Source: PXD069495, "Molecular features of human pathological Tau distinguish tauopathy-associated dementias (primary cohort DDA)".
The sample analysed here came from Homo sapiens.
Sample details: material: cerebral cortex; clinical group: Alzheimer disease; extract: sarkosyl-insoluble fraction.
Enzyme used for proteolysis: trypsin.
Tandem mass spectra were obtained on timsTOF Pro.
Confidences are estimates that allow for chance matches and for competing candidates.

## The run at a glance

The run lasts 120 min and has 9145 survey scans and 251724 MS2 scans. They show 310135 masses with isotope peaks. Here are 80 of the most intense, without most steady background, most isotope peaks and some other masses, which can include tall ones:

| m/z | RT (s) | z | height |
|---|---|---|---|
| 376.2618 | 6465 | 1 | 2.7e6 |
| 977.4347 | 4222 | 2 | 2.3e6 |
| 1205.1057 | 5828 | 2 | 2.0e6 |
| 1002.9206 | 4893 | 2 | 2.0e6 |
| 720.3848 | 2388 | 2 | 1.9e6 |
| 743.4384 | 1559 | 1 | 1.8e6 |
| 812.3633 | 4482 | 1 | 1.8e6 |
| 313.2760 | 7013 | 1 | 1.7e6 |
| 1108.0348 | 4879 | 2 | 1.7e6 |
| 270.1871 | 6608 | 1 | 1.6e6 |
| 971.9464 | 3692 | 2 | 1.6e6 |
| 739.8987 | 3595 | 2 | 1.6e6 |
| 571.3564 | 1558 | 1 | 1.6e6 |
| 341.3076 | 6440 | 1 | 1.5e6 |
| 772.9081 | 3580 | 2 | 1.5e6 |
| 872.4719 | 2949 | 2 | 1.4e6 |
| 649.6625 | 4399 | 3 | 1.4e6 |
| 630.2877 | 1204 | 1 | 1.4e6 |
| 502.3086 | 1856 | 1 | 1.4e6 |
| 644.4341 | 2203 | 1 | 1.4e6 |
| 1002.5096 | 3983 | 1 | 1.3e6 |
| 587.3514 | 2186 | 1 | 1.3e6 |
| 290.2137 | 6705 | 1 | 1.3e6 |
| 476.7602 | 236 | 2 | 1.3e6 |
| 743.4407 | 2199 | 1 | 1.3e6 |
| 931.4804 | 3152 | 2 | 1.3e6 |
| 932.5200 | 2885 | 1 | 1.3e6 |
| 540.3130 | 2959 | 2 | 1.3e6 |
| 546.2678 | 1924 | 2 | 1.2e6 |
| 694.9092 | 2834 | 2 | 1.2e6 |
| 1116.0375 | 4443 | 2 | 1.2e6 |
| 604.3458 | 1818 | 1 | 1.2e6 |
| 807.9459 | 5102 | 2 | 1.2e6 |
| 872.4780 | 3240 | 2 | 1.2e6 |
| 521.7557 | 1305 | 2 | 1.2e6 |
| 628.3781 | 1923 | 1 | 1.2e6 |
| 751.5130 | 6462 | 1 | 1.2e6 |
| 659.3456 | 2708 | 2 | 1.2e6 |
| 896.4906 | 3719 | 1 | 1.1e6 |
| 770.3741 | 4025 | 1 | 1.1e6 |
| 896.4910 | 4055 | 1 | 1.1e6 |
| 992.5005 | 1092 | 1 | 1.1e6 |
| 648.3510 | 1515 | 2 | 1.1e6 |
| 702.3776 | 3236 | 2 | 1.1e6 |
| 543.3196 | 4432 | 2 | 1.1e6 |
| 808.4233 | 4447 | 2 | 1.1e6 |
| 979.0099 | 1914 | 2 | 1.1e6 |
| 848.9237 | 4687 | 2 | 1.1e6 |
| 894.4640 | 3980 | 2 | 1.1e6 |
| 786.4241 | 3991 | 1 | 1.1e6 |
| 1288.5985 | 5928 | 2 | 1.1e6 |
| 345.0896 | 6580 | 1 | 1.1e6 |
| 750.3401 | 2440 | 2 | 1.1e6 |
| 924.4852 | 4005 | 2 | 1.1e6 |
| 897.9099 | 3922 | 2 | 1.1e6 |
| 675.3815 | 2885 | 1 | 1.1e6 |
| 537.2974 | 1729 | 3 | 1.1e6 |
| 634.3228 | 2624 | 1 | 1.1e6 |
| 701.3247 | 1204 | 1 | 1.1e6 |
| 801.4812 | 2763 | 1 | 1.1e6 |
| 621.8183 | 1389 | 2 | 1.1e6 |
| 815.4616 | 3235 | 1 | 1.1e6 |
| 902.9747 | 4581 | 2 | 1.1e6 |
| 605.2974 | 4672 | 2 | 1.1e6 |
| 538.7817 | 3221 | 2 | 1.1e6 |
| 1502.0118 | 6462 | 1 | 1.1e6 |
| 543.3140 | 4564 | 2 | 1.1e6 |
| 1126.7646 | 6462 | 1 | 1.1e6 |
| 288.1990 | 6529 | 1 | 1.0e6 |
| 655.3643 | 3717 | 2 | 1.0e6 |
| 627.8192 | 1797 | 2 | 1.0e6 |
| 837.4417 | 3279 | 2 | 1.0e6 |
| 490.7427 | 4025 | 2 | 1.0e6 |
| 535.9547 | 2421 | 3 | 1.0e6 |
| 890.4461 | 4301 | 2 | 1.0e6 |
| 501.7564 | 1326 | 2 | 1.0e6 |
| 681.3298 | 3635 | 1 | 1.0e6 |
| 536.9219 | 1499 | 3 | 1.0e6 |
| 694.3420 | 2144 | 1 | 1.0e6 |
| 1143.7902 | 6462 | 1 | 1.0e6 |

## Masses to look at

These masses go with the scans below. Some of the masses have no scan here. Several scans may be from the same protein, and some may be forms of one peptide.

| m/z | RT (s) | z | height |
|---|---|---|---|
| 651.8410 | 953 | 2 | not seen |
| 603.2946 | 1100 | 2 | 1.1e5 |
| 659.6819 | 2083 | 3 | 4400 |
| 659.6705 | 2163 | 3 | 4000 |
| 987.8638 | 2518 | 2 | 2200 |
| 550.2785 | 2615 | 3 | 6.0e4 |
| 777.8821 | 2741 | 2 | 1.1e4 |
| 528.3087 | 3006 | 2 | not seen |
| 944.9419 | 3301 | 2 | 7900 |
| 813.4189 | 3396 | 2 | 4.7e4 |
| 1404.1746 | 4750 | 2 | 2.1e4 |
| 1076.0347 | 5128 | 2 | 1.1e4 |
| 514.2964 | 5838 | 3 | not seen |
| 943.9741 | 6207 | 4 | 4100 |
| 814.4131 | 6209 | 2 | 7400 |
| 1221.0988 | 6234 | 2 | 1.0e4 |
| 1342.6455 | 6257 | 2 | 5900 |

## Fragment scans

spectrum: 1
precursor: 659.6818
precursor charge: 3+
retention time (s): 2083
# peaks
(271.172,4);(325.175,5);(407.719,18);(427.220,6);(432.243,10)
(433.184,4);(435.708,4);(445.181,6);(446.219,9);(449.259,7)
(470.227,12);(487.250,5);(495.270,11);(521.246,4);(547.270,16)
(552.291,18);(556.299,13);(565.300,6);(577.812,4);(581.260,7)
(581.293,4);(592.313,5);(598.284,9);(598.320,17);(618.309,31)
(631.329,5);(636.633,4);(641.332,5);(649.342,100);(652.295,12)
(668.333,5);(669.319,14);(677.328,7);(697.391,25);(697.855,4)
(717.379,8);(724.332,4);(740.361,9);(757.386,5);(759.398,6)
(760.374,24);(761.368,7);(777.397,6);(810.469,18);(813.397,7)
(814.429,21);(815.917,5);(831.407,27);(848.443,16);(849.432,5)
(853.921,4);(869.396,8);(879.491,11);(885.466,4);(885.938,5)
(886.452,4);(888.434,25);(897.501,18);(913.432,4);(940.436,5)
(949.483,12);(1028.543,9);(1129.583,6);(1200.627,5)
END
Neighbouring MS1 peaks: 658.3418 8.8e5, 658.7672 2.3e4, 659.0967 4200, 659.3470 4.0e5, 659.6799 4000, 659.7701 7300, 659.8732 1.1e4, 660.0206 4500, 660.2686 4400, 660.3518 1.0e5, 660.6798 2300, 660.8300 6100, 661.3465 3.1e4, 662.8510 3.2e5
Fragment annotation: 495.270 (y5), 552.291 (y6), 649.342 (y7), 325.175 (y7++), 777.397 (y8), 848.443 (y9), 949.483 (y10), 853.921 (y17++), 271.172 (b3), 598.320 (b6), 697.391 (b7), 810.469 (b8), 897.501 (b9), 449.259 (b9++), 1028.543 (b10), 1129.583 (b11), 565.300 (b11++), 1200.627 (b12), 760.374 (y8-NH3), 831.407 (y9-NH3), 581.293 (b6-NH3), 879.491 (b9-H2O), 556.299 (b11-H2O++), 592.313 (b12-NH3++), 427.220 (internal-PTEV)
Likeliest peptide: KAAPTEVLSMTAQPGPGHGK (0.99)
Protein: Phosphatidylinositol 4-phosphate 5-kinase type-1 gamma (PIP5K1C, O60331)

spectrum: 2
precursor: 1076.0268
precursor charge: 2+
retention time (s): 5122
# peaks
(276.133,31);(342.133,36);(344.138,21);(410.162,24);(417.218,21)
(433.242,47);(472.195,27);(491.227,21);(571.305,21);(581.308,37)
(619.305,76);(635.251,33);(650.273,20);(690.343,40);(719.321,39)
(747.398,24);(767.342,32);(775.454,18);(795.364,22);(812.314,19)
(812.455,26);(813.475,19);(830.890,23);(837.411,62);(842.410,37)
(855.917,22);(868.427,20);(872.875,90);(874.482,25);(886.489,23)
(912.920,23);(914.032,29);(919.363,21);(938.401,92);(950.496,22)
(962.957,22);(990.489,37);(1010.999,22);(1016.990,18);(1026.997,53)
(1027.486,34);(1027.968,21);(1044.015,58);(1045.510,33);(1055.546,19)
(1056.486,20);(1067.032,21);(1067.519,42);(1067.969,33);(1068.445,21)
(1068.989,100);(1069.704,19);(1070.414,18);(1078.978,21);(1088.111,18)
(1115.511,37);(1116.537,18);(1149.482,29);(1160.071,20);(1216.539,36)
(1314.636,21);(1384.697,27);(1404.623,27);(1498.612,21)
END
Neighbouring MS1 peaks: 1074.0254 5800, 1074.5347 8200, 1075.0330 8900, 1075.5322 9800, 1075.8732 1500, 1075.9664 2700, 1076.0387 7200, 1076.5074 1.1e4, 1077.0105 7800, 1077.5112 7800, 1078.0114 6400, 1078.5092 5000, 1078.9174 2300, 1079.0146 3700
Fragment annotation: 619.305 (y5), 690.343 (y6), 837.411 (y7), 950.496 (y8), 1384.697 (y11), 1314.636 (b11), 1067.519 (precursor-NH3++)
Likeliest peptide: VPEDPTQC(pam)FLLFANQTEK (0.90)
Protein: NADH-cytochrome b5 reductase 1 (CYB5R1, Q9UHQ9)

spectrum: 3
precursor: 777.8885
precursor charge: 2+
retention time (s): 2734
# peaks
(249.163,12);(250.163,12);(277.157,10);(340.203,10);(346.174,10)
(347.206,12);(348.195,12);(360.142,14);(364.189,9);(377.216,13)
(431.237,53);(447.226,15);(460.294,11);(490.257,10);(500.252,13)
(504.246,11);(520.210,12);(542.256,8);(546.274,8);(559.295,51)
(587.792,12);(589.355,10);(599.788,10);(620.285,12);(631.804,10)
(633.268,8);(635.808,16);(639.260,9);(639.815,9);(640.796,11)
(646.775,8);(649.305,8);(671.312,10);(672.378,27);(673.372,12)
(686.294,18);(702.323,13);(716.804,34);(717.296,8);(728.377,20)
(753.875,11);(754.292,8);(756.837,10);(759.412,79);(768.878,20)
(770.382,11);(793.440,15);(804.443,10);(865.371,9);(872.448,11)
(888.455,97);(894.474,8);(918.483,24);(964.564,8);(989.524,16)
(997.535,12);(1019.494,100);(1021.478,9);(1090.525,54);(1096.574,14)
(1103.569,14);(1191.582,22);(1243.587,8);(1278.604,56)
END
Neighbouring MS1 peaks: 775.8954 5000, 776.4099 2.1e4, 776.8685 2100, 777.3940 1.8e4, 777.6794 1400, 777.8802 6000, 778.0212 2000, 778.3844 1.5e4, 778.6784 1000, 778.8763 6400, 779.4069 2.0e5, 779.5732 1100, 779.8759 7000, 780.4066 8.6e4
Fragment annotation: 431.237 (y5), 559.295 (y6), 672.378 (y7), 759.412 (y8), 888.455 (y9), 1019.494 (y10), 1090.525 (y11), 1191.582 (y12), 1278.604 (y13), 639.815 (y13++), 277.157 (b2), 364.189 (b3), 346.174 (b3-H2O), 447.226 (b4-H2O), 649.305 (b6-H2O), 865.371 (b8-H2O), 249.163 (a2), 768.878 (precursor-H2O++)
Likeliest peptide: LYSTAMESIQGGAAR (0.99)
Protein: Phosphatidylinositol 4-phosphate 5-kinase type-1 gamma (PIP5K1C, O60331)

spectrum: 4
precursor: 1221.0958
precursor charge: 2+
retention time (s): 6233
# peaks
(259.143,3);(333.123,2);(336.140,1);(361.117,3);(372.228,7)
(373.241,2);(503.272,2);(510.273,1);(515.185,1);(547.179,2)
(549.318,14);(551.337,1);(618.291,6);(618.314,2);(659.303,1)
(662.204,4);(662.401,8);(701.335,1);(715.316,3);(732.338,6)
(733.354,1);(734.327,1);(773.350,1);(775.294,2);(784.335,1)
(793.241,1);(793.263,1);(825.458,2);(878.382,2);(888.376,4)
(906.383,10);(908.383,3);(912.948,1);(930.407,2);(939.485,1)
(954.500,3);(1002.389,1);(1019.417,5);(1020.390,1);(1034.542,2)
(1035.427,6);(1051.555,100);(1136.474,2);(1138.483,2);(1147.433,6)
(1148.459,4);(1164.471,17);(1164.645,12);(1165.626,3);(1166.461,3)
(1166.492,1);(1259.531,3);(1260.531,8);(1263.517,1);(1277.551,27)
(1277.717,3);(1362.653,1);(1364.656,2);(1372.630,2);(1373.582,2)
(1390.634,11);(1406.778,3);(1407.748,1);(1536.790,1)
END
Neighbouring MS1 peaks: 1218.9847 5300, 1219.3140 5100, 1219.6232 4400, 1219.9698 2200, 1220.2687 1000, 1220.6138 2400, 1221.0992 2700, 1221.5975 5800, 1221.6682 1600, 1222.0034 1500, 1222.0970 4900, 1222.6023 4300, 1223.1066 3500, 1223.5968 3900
Fragment annotation: no ion series assigned
Likeliest peptide: not identified

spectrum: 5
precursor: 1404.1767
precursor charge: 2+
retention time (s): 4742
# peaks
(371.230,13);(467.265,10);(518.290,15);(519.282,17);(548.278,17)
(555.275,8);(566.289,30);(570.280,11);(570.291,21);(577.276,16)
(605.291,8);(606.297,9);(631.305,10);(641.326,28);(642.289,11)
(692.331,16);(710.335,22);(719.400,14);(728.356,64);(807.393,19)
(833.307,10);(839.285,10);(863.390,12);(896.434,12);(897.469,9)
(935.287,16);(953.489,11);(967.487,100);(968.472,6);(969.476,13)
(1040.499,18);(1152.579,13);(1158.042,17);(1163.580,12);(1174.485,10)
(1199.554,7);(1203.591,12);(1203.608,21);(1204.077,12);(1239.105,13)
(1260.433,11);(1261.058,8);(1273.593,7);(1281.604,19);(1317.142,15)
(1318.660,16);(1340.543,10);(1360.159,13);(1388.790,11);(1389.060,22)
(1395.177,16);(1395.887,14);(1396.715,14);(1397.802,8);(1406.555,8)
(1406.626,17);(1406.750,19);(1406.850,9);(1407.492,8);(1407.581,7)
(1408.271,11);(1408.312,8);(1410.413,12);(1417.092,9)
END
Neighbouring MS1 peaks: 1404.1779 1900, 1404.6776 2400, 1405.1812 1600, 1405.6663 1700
Fragment annotation: no ion series assigned
Likeliest peptide: none found

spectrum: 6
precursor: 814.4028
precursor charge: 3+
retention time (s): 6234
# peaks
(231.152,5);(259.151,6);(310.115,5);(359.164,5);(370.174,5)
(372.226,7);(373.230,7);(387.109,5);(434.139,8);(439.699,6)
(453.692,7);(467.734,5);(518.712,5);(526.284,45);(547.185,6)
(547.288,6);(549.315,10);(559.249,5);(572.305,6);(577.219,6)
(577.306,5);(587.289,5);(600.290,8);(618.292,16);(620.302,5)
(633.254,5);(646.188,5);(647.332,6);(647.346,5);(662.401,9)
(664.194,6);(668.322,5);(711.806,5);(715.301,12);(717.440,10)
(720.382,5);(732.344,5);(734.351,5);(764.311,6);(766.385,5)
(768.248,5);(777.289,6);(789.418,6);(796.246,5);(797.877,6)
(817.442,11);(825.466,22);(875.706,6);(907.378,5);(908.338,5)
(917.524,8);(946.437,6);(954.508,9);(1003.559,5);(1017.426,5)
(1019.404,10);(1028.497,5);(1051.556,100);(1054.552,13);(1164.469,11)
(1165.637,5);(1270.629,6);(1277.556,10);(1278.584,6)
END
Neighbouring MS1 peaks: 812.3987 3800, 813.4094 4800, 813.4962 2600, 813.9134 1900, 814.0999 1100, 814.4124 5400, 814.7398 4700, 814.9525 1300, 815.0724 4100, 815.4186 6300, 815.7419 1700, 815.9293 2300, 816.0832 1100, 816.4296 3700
Fragment annotation: no ion series assigned
Likeliest peptide: no confident match

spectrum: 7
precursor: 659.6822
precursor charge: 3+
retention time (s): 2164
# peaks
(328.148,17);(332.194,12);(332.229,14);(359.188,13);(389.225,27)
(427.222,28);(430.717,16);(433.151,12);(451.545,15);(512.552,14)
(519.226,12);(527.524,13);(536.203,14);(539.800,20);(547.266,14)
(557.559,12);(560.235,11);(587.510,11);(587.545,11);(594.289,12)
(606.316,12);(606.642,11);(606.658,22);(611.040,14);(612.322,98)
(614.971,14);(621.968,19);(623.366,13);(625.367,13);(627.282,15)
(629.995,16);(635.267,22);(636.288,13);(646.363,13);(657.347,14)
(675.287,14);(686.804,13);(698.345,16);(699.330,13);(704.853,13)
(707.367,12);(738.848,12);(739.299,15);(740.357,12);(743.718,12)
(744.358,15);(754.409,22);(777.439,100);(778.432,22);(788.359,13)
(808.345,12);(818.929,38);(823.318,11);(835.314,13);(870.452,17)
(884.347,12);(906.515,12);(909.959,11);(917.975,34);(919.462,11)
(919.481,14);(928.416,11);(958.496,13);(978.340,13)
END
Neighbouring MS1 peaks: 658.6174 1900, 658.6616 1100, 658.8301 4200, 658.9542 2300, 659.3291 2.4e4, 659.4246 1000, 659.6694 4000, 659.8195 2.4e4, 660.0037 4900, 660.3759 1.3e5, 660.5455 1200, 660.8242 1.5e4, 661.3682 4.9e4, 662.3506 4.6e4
Fragment annotation: 332.229 (y3), 623.366 (y6), 777.439 (y8), 389.225 (y8++), 754.409 (y15++), 818.929 (y16++), 917.975 (y18++), 612.322 (y18+++), 328.148 (internal-PTE), 427.222 (internal-PTEV)
Likeliest peptide: AAPTEVLSMTAQPGPGHGKK (0.90)
Protein: Phosphatidylinositol 4-phosphate 5-kinase type-1 gamma (PIP5K1C, O60331)

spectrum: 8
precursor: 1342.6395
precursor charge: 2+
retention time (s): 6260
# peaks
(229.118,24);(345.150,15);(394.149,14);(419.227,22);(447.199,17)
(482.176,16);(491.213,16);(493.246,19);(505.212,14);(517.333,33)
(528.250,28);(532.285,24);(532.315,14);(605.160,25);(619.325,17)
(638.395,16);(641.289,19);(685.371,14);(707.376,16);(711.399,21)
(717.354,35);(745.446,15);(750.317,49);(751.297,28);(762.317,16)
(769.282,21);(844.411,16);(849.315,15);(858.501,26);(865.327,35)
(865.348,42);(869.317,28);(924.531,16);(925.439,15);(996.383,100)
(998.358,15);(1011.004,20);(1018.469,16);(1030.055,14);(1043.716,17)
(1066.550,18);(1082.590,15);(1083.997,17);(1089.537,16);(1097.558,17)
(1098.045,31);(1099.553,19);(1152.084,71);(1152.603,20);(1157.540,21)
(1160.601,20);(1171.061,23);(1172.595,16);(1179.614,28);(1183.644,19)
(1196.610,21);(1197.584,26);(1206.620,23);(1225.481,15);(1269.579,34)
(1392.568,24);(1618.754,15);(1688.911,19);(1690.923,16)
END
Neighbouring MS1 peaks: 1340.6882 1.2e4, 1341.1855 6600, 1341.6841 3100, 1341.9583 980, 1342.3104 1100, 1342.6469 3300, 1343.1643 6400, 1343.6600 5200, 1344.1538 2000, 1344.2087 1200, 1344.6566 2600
Fragment annotation: 517.333 (y5), 1066.550 (y10), 1179.614 (y11), 1688.911 (y16), 1097.558 (y20++), 1171.061 (y21++), 229.118 (b2), 491.213 (b4), 750.317 (b6), 865.348 (b7), 996.383 (b8), 1392.568 (b12), 1618.754 (b14), 419.227 (internal-FSAL)
Likeliest peptide: DLDFMQDMPEGLLLDADTFSALVK (0.90)
Protein: Phosphatidylinositol 4-phosphate 5-kinase type-1 gamma (PIP5K1C, O60331)

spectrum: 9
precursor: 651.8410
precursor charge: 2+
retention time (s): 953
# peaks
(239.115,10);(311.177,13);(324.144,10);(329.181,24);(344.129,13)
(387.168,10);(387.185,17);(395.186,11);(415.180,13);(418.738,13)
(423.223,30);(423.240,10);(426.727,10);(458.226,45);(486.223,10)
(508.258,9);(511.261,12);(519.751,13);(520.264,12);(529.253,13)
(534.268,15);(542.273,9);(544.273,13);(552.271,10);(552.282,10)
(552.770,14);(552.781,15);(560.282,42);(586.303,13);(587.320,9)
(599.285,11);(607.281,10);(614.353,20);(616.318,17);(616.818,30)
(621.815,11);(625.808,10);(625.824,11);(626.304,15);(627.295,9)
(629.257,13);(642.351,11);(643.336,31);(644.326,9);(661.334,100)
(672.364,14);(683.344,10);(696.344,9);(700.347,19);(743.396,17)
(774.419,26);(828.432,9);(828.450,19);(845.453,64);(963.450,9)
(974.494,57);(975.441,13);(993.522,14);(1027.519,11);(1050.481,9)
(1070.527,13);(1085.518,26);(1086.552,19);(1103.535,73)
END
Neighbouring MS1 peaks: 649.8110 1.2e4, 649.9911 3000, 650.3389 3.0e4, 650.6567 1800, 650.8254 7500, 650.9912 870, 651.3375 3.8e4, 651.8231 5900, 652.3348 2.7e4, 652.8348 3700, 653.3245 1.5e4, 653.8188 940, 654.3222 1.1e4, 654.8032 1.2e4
Fragment annotation: 423.223 (y3), 560.282 (y4), 661.334 (y5), 774.419 (y6), 845.453 (y7), 974.494 (y8), 1103.535 (y9), 552.271 (y9++), 616.318 (y10++), 329.181 (b3), 458.226 (b4), 642.351 (b6), 743.396 (b7), 1027.519 (b9), 542.273 (y4-H2O), 828.432 (y7-NH3), 1085.518 (y9-H2O), 614.353 (a6), 239.115 (internal-TH), 387.185 (internal-KEE)
Likeliest peptide: AKEEAITHFEK (0.99)
Protein: E3 ubiquitin-protein ligase TRIM36 (TRIM36, Q9NQ86)

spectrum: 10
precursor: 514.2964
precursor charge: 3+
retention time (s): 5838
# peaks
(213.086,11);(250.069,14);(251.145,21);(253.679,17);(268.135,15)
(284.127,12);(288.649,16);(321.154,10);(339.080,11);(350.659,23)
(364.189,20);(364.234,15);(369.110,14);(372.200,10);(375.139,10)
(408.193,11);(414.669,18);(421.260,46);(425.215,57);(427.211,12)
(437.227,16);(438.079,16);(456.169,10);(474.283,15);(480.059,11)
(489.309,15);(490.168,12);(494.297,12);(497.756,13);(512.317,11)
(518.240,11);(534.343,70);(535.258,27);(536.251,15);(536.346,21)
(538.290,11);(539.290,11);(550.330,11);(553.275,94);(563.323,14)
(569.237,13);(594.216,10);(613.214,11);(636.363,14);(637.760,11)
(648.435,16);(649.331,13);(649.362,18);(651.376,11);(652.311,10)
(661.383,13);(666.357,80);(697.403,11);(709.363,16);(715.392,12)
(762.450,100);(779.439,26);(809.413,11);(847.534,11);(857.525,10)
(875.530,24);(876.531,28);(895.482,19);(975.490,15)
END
Fragment annotation: 425.215 (y3), 553.275 (y4), 666.357 (y5), 779.439 (y6), 251.145 (b2), 364.234 (b3), 421.260 (b4), 534.343 (b5), 762.450 (b7), 875.530 (b8), 321.154 (y2-NH3), 408.193 (y3-NH3), 535.258 (y4-H2O), 536.251 (y4-NH3), 268.135 (y4-H2O++), 649.331 (y5-NH3), 857.525 (b8-H2O), 550.330 (b10-NH3++)
Likeliest peptide: LHIGIIDILQSYR (0.99)
Protein: Phosphatidylinositol 4-phosphate 5-kinase type-1 gamma (PIP5K1C, O60331)

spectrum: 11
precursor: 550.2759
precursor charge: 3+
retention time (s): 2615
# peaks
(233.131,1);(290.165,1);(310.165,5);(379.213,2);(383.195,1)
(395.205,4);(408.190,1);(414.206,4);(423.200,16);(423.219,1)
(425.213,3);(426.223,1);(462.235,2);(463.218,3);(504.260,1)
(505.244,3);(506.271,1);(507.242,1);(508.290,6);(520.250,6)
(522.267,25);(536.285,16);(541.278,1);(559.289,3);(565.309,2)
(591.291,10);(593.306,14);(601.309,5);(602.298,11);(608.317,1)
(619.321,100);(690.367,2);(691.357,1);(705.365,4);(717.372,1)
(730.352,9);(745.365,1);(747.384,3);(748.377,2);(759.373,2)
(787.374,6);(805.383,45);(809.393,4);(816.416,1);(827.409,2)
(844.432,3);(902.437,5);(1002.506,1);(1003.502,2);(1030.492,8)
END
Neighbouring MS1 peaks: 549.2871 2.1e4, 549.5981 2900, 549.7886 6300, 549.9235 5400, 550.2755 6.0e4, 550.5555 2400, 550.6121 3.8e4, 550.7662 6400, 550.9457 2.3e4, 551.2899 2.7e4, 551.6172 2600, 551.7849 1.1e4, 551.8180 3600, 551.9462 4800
Fragment annotation: no ion series assigned
Likeliest peptide: unknown

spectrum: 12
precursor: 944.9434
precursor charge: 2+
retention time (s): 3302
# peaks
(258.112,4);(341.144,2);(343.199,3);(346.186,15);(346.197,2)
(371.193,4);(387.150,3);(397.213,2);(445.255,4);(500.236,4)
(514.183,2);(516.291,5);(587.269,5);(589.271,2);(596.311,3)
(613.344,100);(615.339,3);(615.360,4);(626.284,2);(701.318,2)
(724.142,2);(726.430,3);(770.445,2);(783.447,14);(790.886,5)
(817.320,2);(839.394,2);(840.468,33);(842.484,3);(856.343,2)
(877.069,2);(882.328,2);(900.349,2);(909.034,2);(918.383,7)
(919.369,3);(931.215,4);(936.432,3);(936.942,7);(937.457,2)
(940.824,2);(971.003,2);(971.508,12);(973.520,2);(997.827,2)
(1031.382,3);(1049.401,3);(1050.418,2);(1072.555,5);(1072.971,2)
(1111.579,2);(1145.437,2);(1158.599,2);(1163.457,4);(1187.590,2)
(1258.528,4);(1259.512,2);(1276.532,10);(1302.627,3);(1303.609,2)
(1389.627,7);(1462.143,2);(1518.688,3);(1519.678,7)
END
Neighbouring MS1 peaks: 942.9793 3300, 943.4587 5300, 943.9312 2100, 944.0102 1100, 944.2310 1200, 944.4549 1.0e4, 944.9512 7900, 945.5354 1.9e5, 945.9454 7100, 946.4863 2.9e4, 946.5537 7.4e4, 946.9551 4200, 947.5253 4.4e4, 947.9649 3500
Fragment annotation: 346.186 (y3), 445.255 (y4), 516.291 (y5), 613.344 (y6), 726.430 (y7), 783.447 (y8), 840.468 (y9), 971.508 (y10), 1072.555 (y11), 1187.590 (y12), 1302.627 (y13), 1389.627 (y14), 1518.688 (y15), 258.112 (b3), 371.193 (b4), 500.236 (b5), 587.269 (b6), 817.320 (b8), 918.383 (b9), 1049.401 (b10), 1163.457 (b12), 1276.532 (b13), 596.311 (y6-NH3), 900.349 (b9-H2O), 1031.382 (b10-H2O), 1145.437 (b12-H2O), 1258.528 (b13-H2O), 343.199 (a4), 936.432 (precursor-NH3++), 936.942 (precursor-NH3++ M+1)
Likeliest peptide: GEAIESDDTMGGIPAVNGR (0.99)
Protein: Phosphatidylinositol 4-phosphate 5-kinase type-1 gamma (PIP5K1C, O60331)

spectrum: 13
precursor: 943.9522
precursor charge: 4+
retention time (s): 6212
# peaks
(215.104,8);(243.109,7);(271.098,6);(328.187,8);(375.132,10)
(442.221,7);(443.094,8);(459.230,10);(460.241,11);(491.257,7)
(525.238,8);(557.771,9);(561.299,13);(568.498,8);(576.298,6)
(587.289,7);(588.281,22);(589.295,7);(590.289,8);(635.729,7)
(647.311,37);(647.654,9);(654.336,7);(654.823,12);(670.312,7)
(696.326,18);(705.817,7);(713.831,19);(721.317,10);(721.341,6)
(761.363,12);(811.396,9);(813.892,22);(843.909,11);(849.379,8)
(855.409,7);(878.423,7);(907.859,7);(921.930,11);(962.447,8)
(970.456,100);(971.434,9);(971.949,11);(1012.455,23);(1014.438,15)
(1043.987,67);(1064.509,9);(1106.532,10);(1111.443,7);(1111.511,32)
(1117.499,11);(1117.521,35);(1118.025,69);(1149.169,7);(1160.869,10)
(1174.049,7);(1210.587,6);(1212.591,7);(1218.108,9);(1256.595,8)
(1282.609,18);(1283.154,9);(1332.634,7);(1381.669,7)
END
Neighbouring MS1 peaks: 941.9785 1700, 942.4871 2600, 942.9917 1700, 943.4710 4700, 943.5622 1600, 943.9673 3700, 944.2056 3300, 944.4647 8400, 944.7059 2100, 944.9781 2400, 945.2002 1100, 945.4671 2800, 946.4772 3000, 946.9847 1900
Fragment annotation: 813.892 (y14++), 878.423 (y15++), 921.930 (y16++), 970.456 (y17++), 647.311 (y17+++), 1043.987 (y18++), 696.326 (y18+++), 1117.521 (y19++), 1174.049 (y20++), 215.104 (b2), 328.187 (b3), 459.230 (b4), 587.289 (b5), 849.379 (b7), 1012.455 (b8), 1111.511 (b9), 1210.587 (b10), 375.132 (internal-MQD), 525.238 (internal-DFYV), 1118.025 (y19++ M+1)
Likeliest peptide: DVLMQDFYVVESIFFPSEGSNLTPAHHFQDFR (0.90)
Protein: Phosphatidylinositol 4-phosphate 5-kinase type-1 gamma (PIP5K1C, O60331)

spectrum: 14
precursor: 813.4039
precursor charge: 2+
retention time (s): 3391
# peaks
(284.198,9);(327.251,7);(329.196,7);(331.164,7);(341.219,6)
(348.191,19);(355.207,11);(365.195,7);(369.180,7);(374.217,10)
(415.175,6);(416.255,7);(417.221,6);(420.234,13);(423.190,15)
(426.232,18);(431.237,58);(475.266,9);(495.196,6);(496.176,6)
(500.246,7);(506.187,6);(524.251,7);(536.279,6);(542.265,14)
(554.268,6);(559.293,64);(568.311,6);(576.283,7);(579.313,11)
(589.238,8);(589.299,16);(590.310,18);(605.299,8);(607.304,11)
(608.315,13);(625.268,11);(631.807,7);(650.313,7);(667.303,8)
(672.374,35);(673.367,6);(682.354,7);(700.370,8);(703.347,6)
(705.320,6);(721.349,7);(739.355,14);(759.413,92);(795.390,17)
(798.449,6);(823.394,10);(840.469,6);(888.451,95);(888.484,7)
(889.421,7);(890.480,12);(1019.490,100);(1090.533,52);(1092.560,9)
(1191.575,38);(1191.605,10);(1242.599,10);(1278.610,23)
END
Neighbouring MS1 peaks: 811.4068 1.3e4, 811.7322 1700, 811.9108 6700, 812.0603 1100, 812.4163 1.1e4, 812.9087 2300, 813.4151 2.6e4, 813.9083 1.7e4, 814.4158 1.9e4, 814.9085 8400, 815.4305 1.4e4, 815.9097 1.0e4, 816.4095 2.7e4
Relative to scan 3, the neutral mass is about 71.03 Da heavier. Shared peaks include scan 3's y6, y7, y8, y9, y10, y11, y12 and y13. Moved by the same mass: that scan's b2 to 348.191 (b3 here).
Fragment annotation: 374.217 (y4), 431.237 (y5), 559.293 (y6), 672.374 (y7), 759.413 (y8), 888.451 (y9), 1019.490 (y10), 1090.533 (y11), 1191.575 (y12), 1278.610 (y13), 721.349 (y14++), 348.191 (b3), 536.279 (b5), 607.304 (b6), 542.265 (y6-NH3), 417.221 (b4-H2O), 589.299 (b6-H2O), 579.313 (a6), 423.190 (internal-YSTA)
Likeliest peptide: ALYSTAMESIQGGAAR (0.99)
Protein: Phosphatidylinositol 4-phosphate 5-kinase type-1 gamma (PIP5K1C, O60331)

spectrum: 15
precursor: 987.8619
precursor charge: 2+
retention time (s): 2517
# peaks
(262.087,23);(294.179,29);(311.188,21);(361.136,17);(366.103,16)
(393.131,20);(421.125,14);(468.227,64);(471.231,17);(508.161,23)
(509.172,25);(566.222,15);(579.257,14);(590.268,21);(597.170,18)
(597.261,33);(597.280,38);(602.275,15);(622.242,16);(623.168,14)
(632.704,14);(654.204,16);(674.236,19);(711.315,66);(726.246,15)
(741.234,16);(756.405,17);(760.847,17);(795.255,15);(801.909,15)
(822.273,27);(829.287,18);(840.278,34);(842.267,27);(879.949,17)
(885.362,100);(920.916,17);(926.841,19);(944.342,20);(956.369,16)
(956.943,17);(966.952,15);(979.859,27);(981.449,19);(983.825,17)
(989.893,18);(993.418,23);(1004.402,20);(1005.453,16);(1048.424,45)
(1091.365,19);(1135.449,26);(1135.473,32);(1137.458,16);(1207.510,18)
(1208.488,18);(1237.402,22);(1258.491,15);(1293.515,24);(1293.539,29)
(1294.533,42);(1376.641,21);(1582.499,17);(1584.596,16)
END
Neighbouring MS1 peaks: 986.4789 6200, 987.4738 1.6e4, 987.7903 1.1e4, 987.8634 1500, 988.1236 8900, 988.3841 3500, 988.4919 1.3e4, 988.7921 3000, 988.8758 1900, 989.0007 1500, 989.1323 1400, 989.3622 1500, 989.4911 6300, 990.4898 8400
Fragment annotation: 294.179 (y2), 468.227 (y3), 597.261 (y4), 711.315 (y5), 885.362 (y6), 1048.424 (y7), 1135.449 (y8), 1293.515 (y10), 944.342 (y14++), 262.087 (b2), 393.131 (b3), 508.161 (b4), 840.278 (b7), 579.257 (y4-H2O), 822.273 (b7-H2O), 421.125 (internal-C(pam)MD)
Likeliest peptide: SC(pam)MDC(pam)SASYC(pam)NEC(pam)FK (0.99)
Protein: E3 ubiquitin-protein ligase TRIM36 (TRIM36, Q9NQ86)

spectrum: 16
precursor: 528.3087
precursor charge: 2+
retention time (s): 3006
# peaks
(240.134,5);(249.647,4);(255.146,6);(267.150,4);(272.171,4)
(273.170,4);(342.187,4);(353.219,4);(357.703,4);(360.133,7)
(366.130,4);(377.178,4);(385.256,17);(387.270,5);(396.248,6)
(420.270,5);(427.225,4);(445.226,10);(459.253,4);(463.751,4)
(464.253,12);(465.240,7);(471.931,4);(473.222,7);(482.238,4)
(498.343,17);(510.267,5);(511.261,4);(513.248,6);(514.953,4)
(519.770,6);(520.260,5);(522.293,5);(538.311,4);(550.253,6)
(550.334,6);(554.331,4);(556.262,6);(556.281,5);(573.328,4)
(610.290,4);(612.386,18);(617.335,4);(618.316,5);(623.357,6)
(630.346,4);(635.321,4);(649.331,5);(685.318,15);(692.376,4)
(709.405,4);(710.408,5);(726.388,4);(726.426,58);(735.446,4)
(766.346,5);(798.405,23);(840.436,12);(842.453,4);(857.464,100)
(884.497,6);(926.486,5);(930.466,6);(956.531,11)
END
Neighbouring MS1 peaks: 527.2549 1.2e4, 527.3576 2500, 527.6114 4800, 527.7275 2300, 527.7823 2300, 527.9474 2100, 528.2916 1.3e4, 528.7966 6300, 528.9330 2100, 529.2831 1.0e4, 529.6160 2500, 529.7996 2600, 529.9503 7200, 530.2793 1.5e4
Fragment annotation: 272.171 (y2), 385.256 (y3), 498.343 (y4), 612.386 (y5), 726.426 (y6), 857.464 (y7), 956.531 (y8), 255.146 (y2-NH3), 709.405 (y6-NH3), 840.436 (y7-NH3), 360.133 (internal-MNN)
Likeliest peptide: VVMNNILPR (0.85); alternatively VVMNNLLPR (0.15)
These differ only by I and L, which have the same mass.
Protein: Phosphatidylinositol 4-phosphate 5-kinase type-1 gamma (PIP5K1C, O60331) (or a close relative)

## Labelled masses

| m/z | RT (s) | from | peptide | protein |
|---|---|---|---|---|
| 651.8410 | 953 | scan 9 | AKEEAITHFEK | TRIM36 |
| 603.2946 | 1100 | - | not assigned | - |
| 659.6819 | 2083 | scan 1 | KAAPTEVLSMTAQPGPGHGK | PIP5K1C |
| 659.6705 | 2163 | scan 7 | AAPTEVLSMTAQPGPGHGKK | PIP5K1C |
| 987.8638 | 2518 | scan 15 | SC(pam)MDC(pam)SASYC(pam)NEC(pam)FK | TRIM36 |
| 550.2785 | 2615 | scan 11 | not assigned | - |
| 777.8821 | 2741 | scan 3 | LYSTAMESIQGGAAR | PIP5K1C |
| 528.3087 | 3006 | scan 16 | VVMNNILPR | PIP5K1C (or a close relative) |
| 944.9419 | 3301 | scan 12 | GEAIESDDTMGGIPAVNGR | PIP5K1C |
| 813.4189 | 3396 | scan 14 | ALYSTAMESIQGGAAR | PIP5K1C |
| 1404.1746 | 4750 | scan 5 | not assigned | - |
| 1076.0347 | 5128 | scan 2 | VPEDPTQC(pam)FLLFANQTEK | CYB5R1 |
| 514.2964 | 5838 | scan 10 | LHIGIIDILQSYR | PIP5K1C |
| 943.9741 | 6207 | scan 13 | DVLMQDFYVVESIFFPSEGSNLTPAHHFQDFR | PIP5K1C |
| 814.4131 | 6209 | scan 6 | not assigned | - |
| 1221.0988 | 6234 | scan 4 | not assigned | - |
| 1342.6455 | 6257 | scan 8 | DLDFMQDMPEGLLLDADTFSALVK | PIP5K1C |

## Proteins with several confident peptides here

- Scans 1, 3, 7, 8, 10, 12, 13, 14 and 16: 9 peptides of Phosphatidylinositol 4-phosphate 5-kinase type-1 gamma (PIP5K1C, O60331). These scans cover residues 37-57, 101-132, 236-244, 277-300, 352-386 and 392-404 of its 668 residues. 1 of the peptides could also come from a close relative.
- Scans 9 and 15: 2 peptides of E3 ubiquitin-protein ligase TRIM36 (TRIM36, Q9NQ86). These scans cover residues 170-184 and 295-305 of its 728 residues.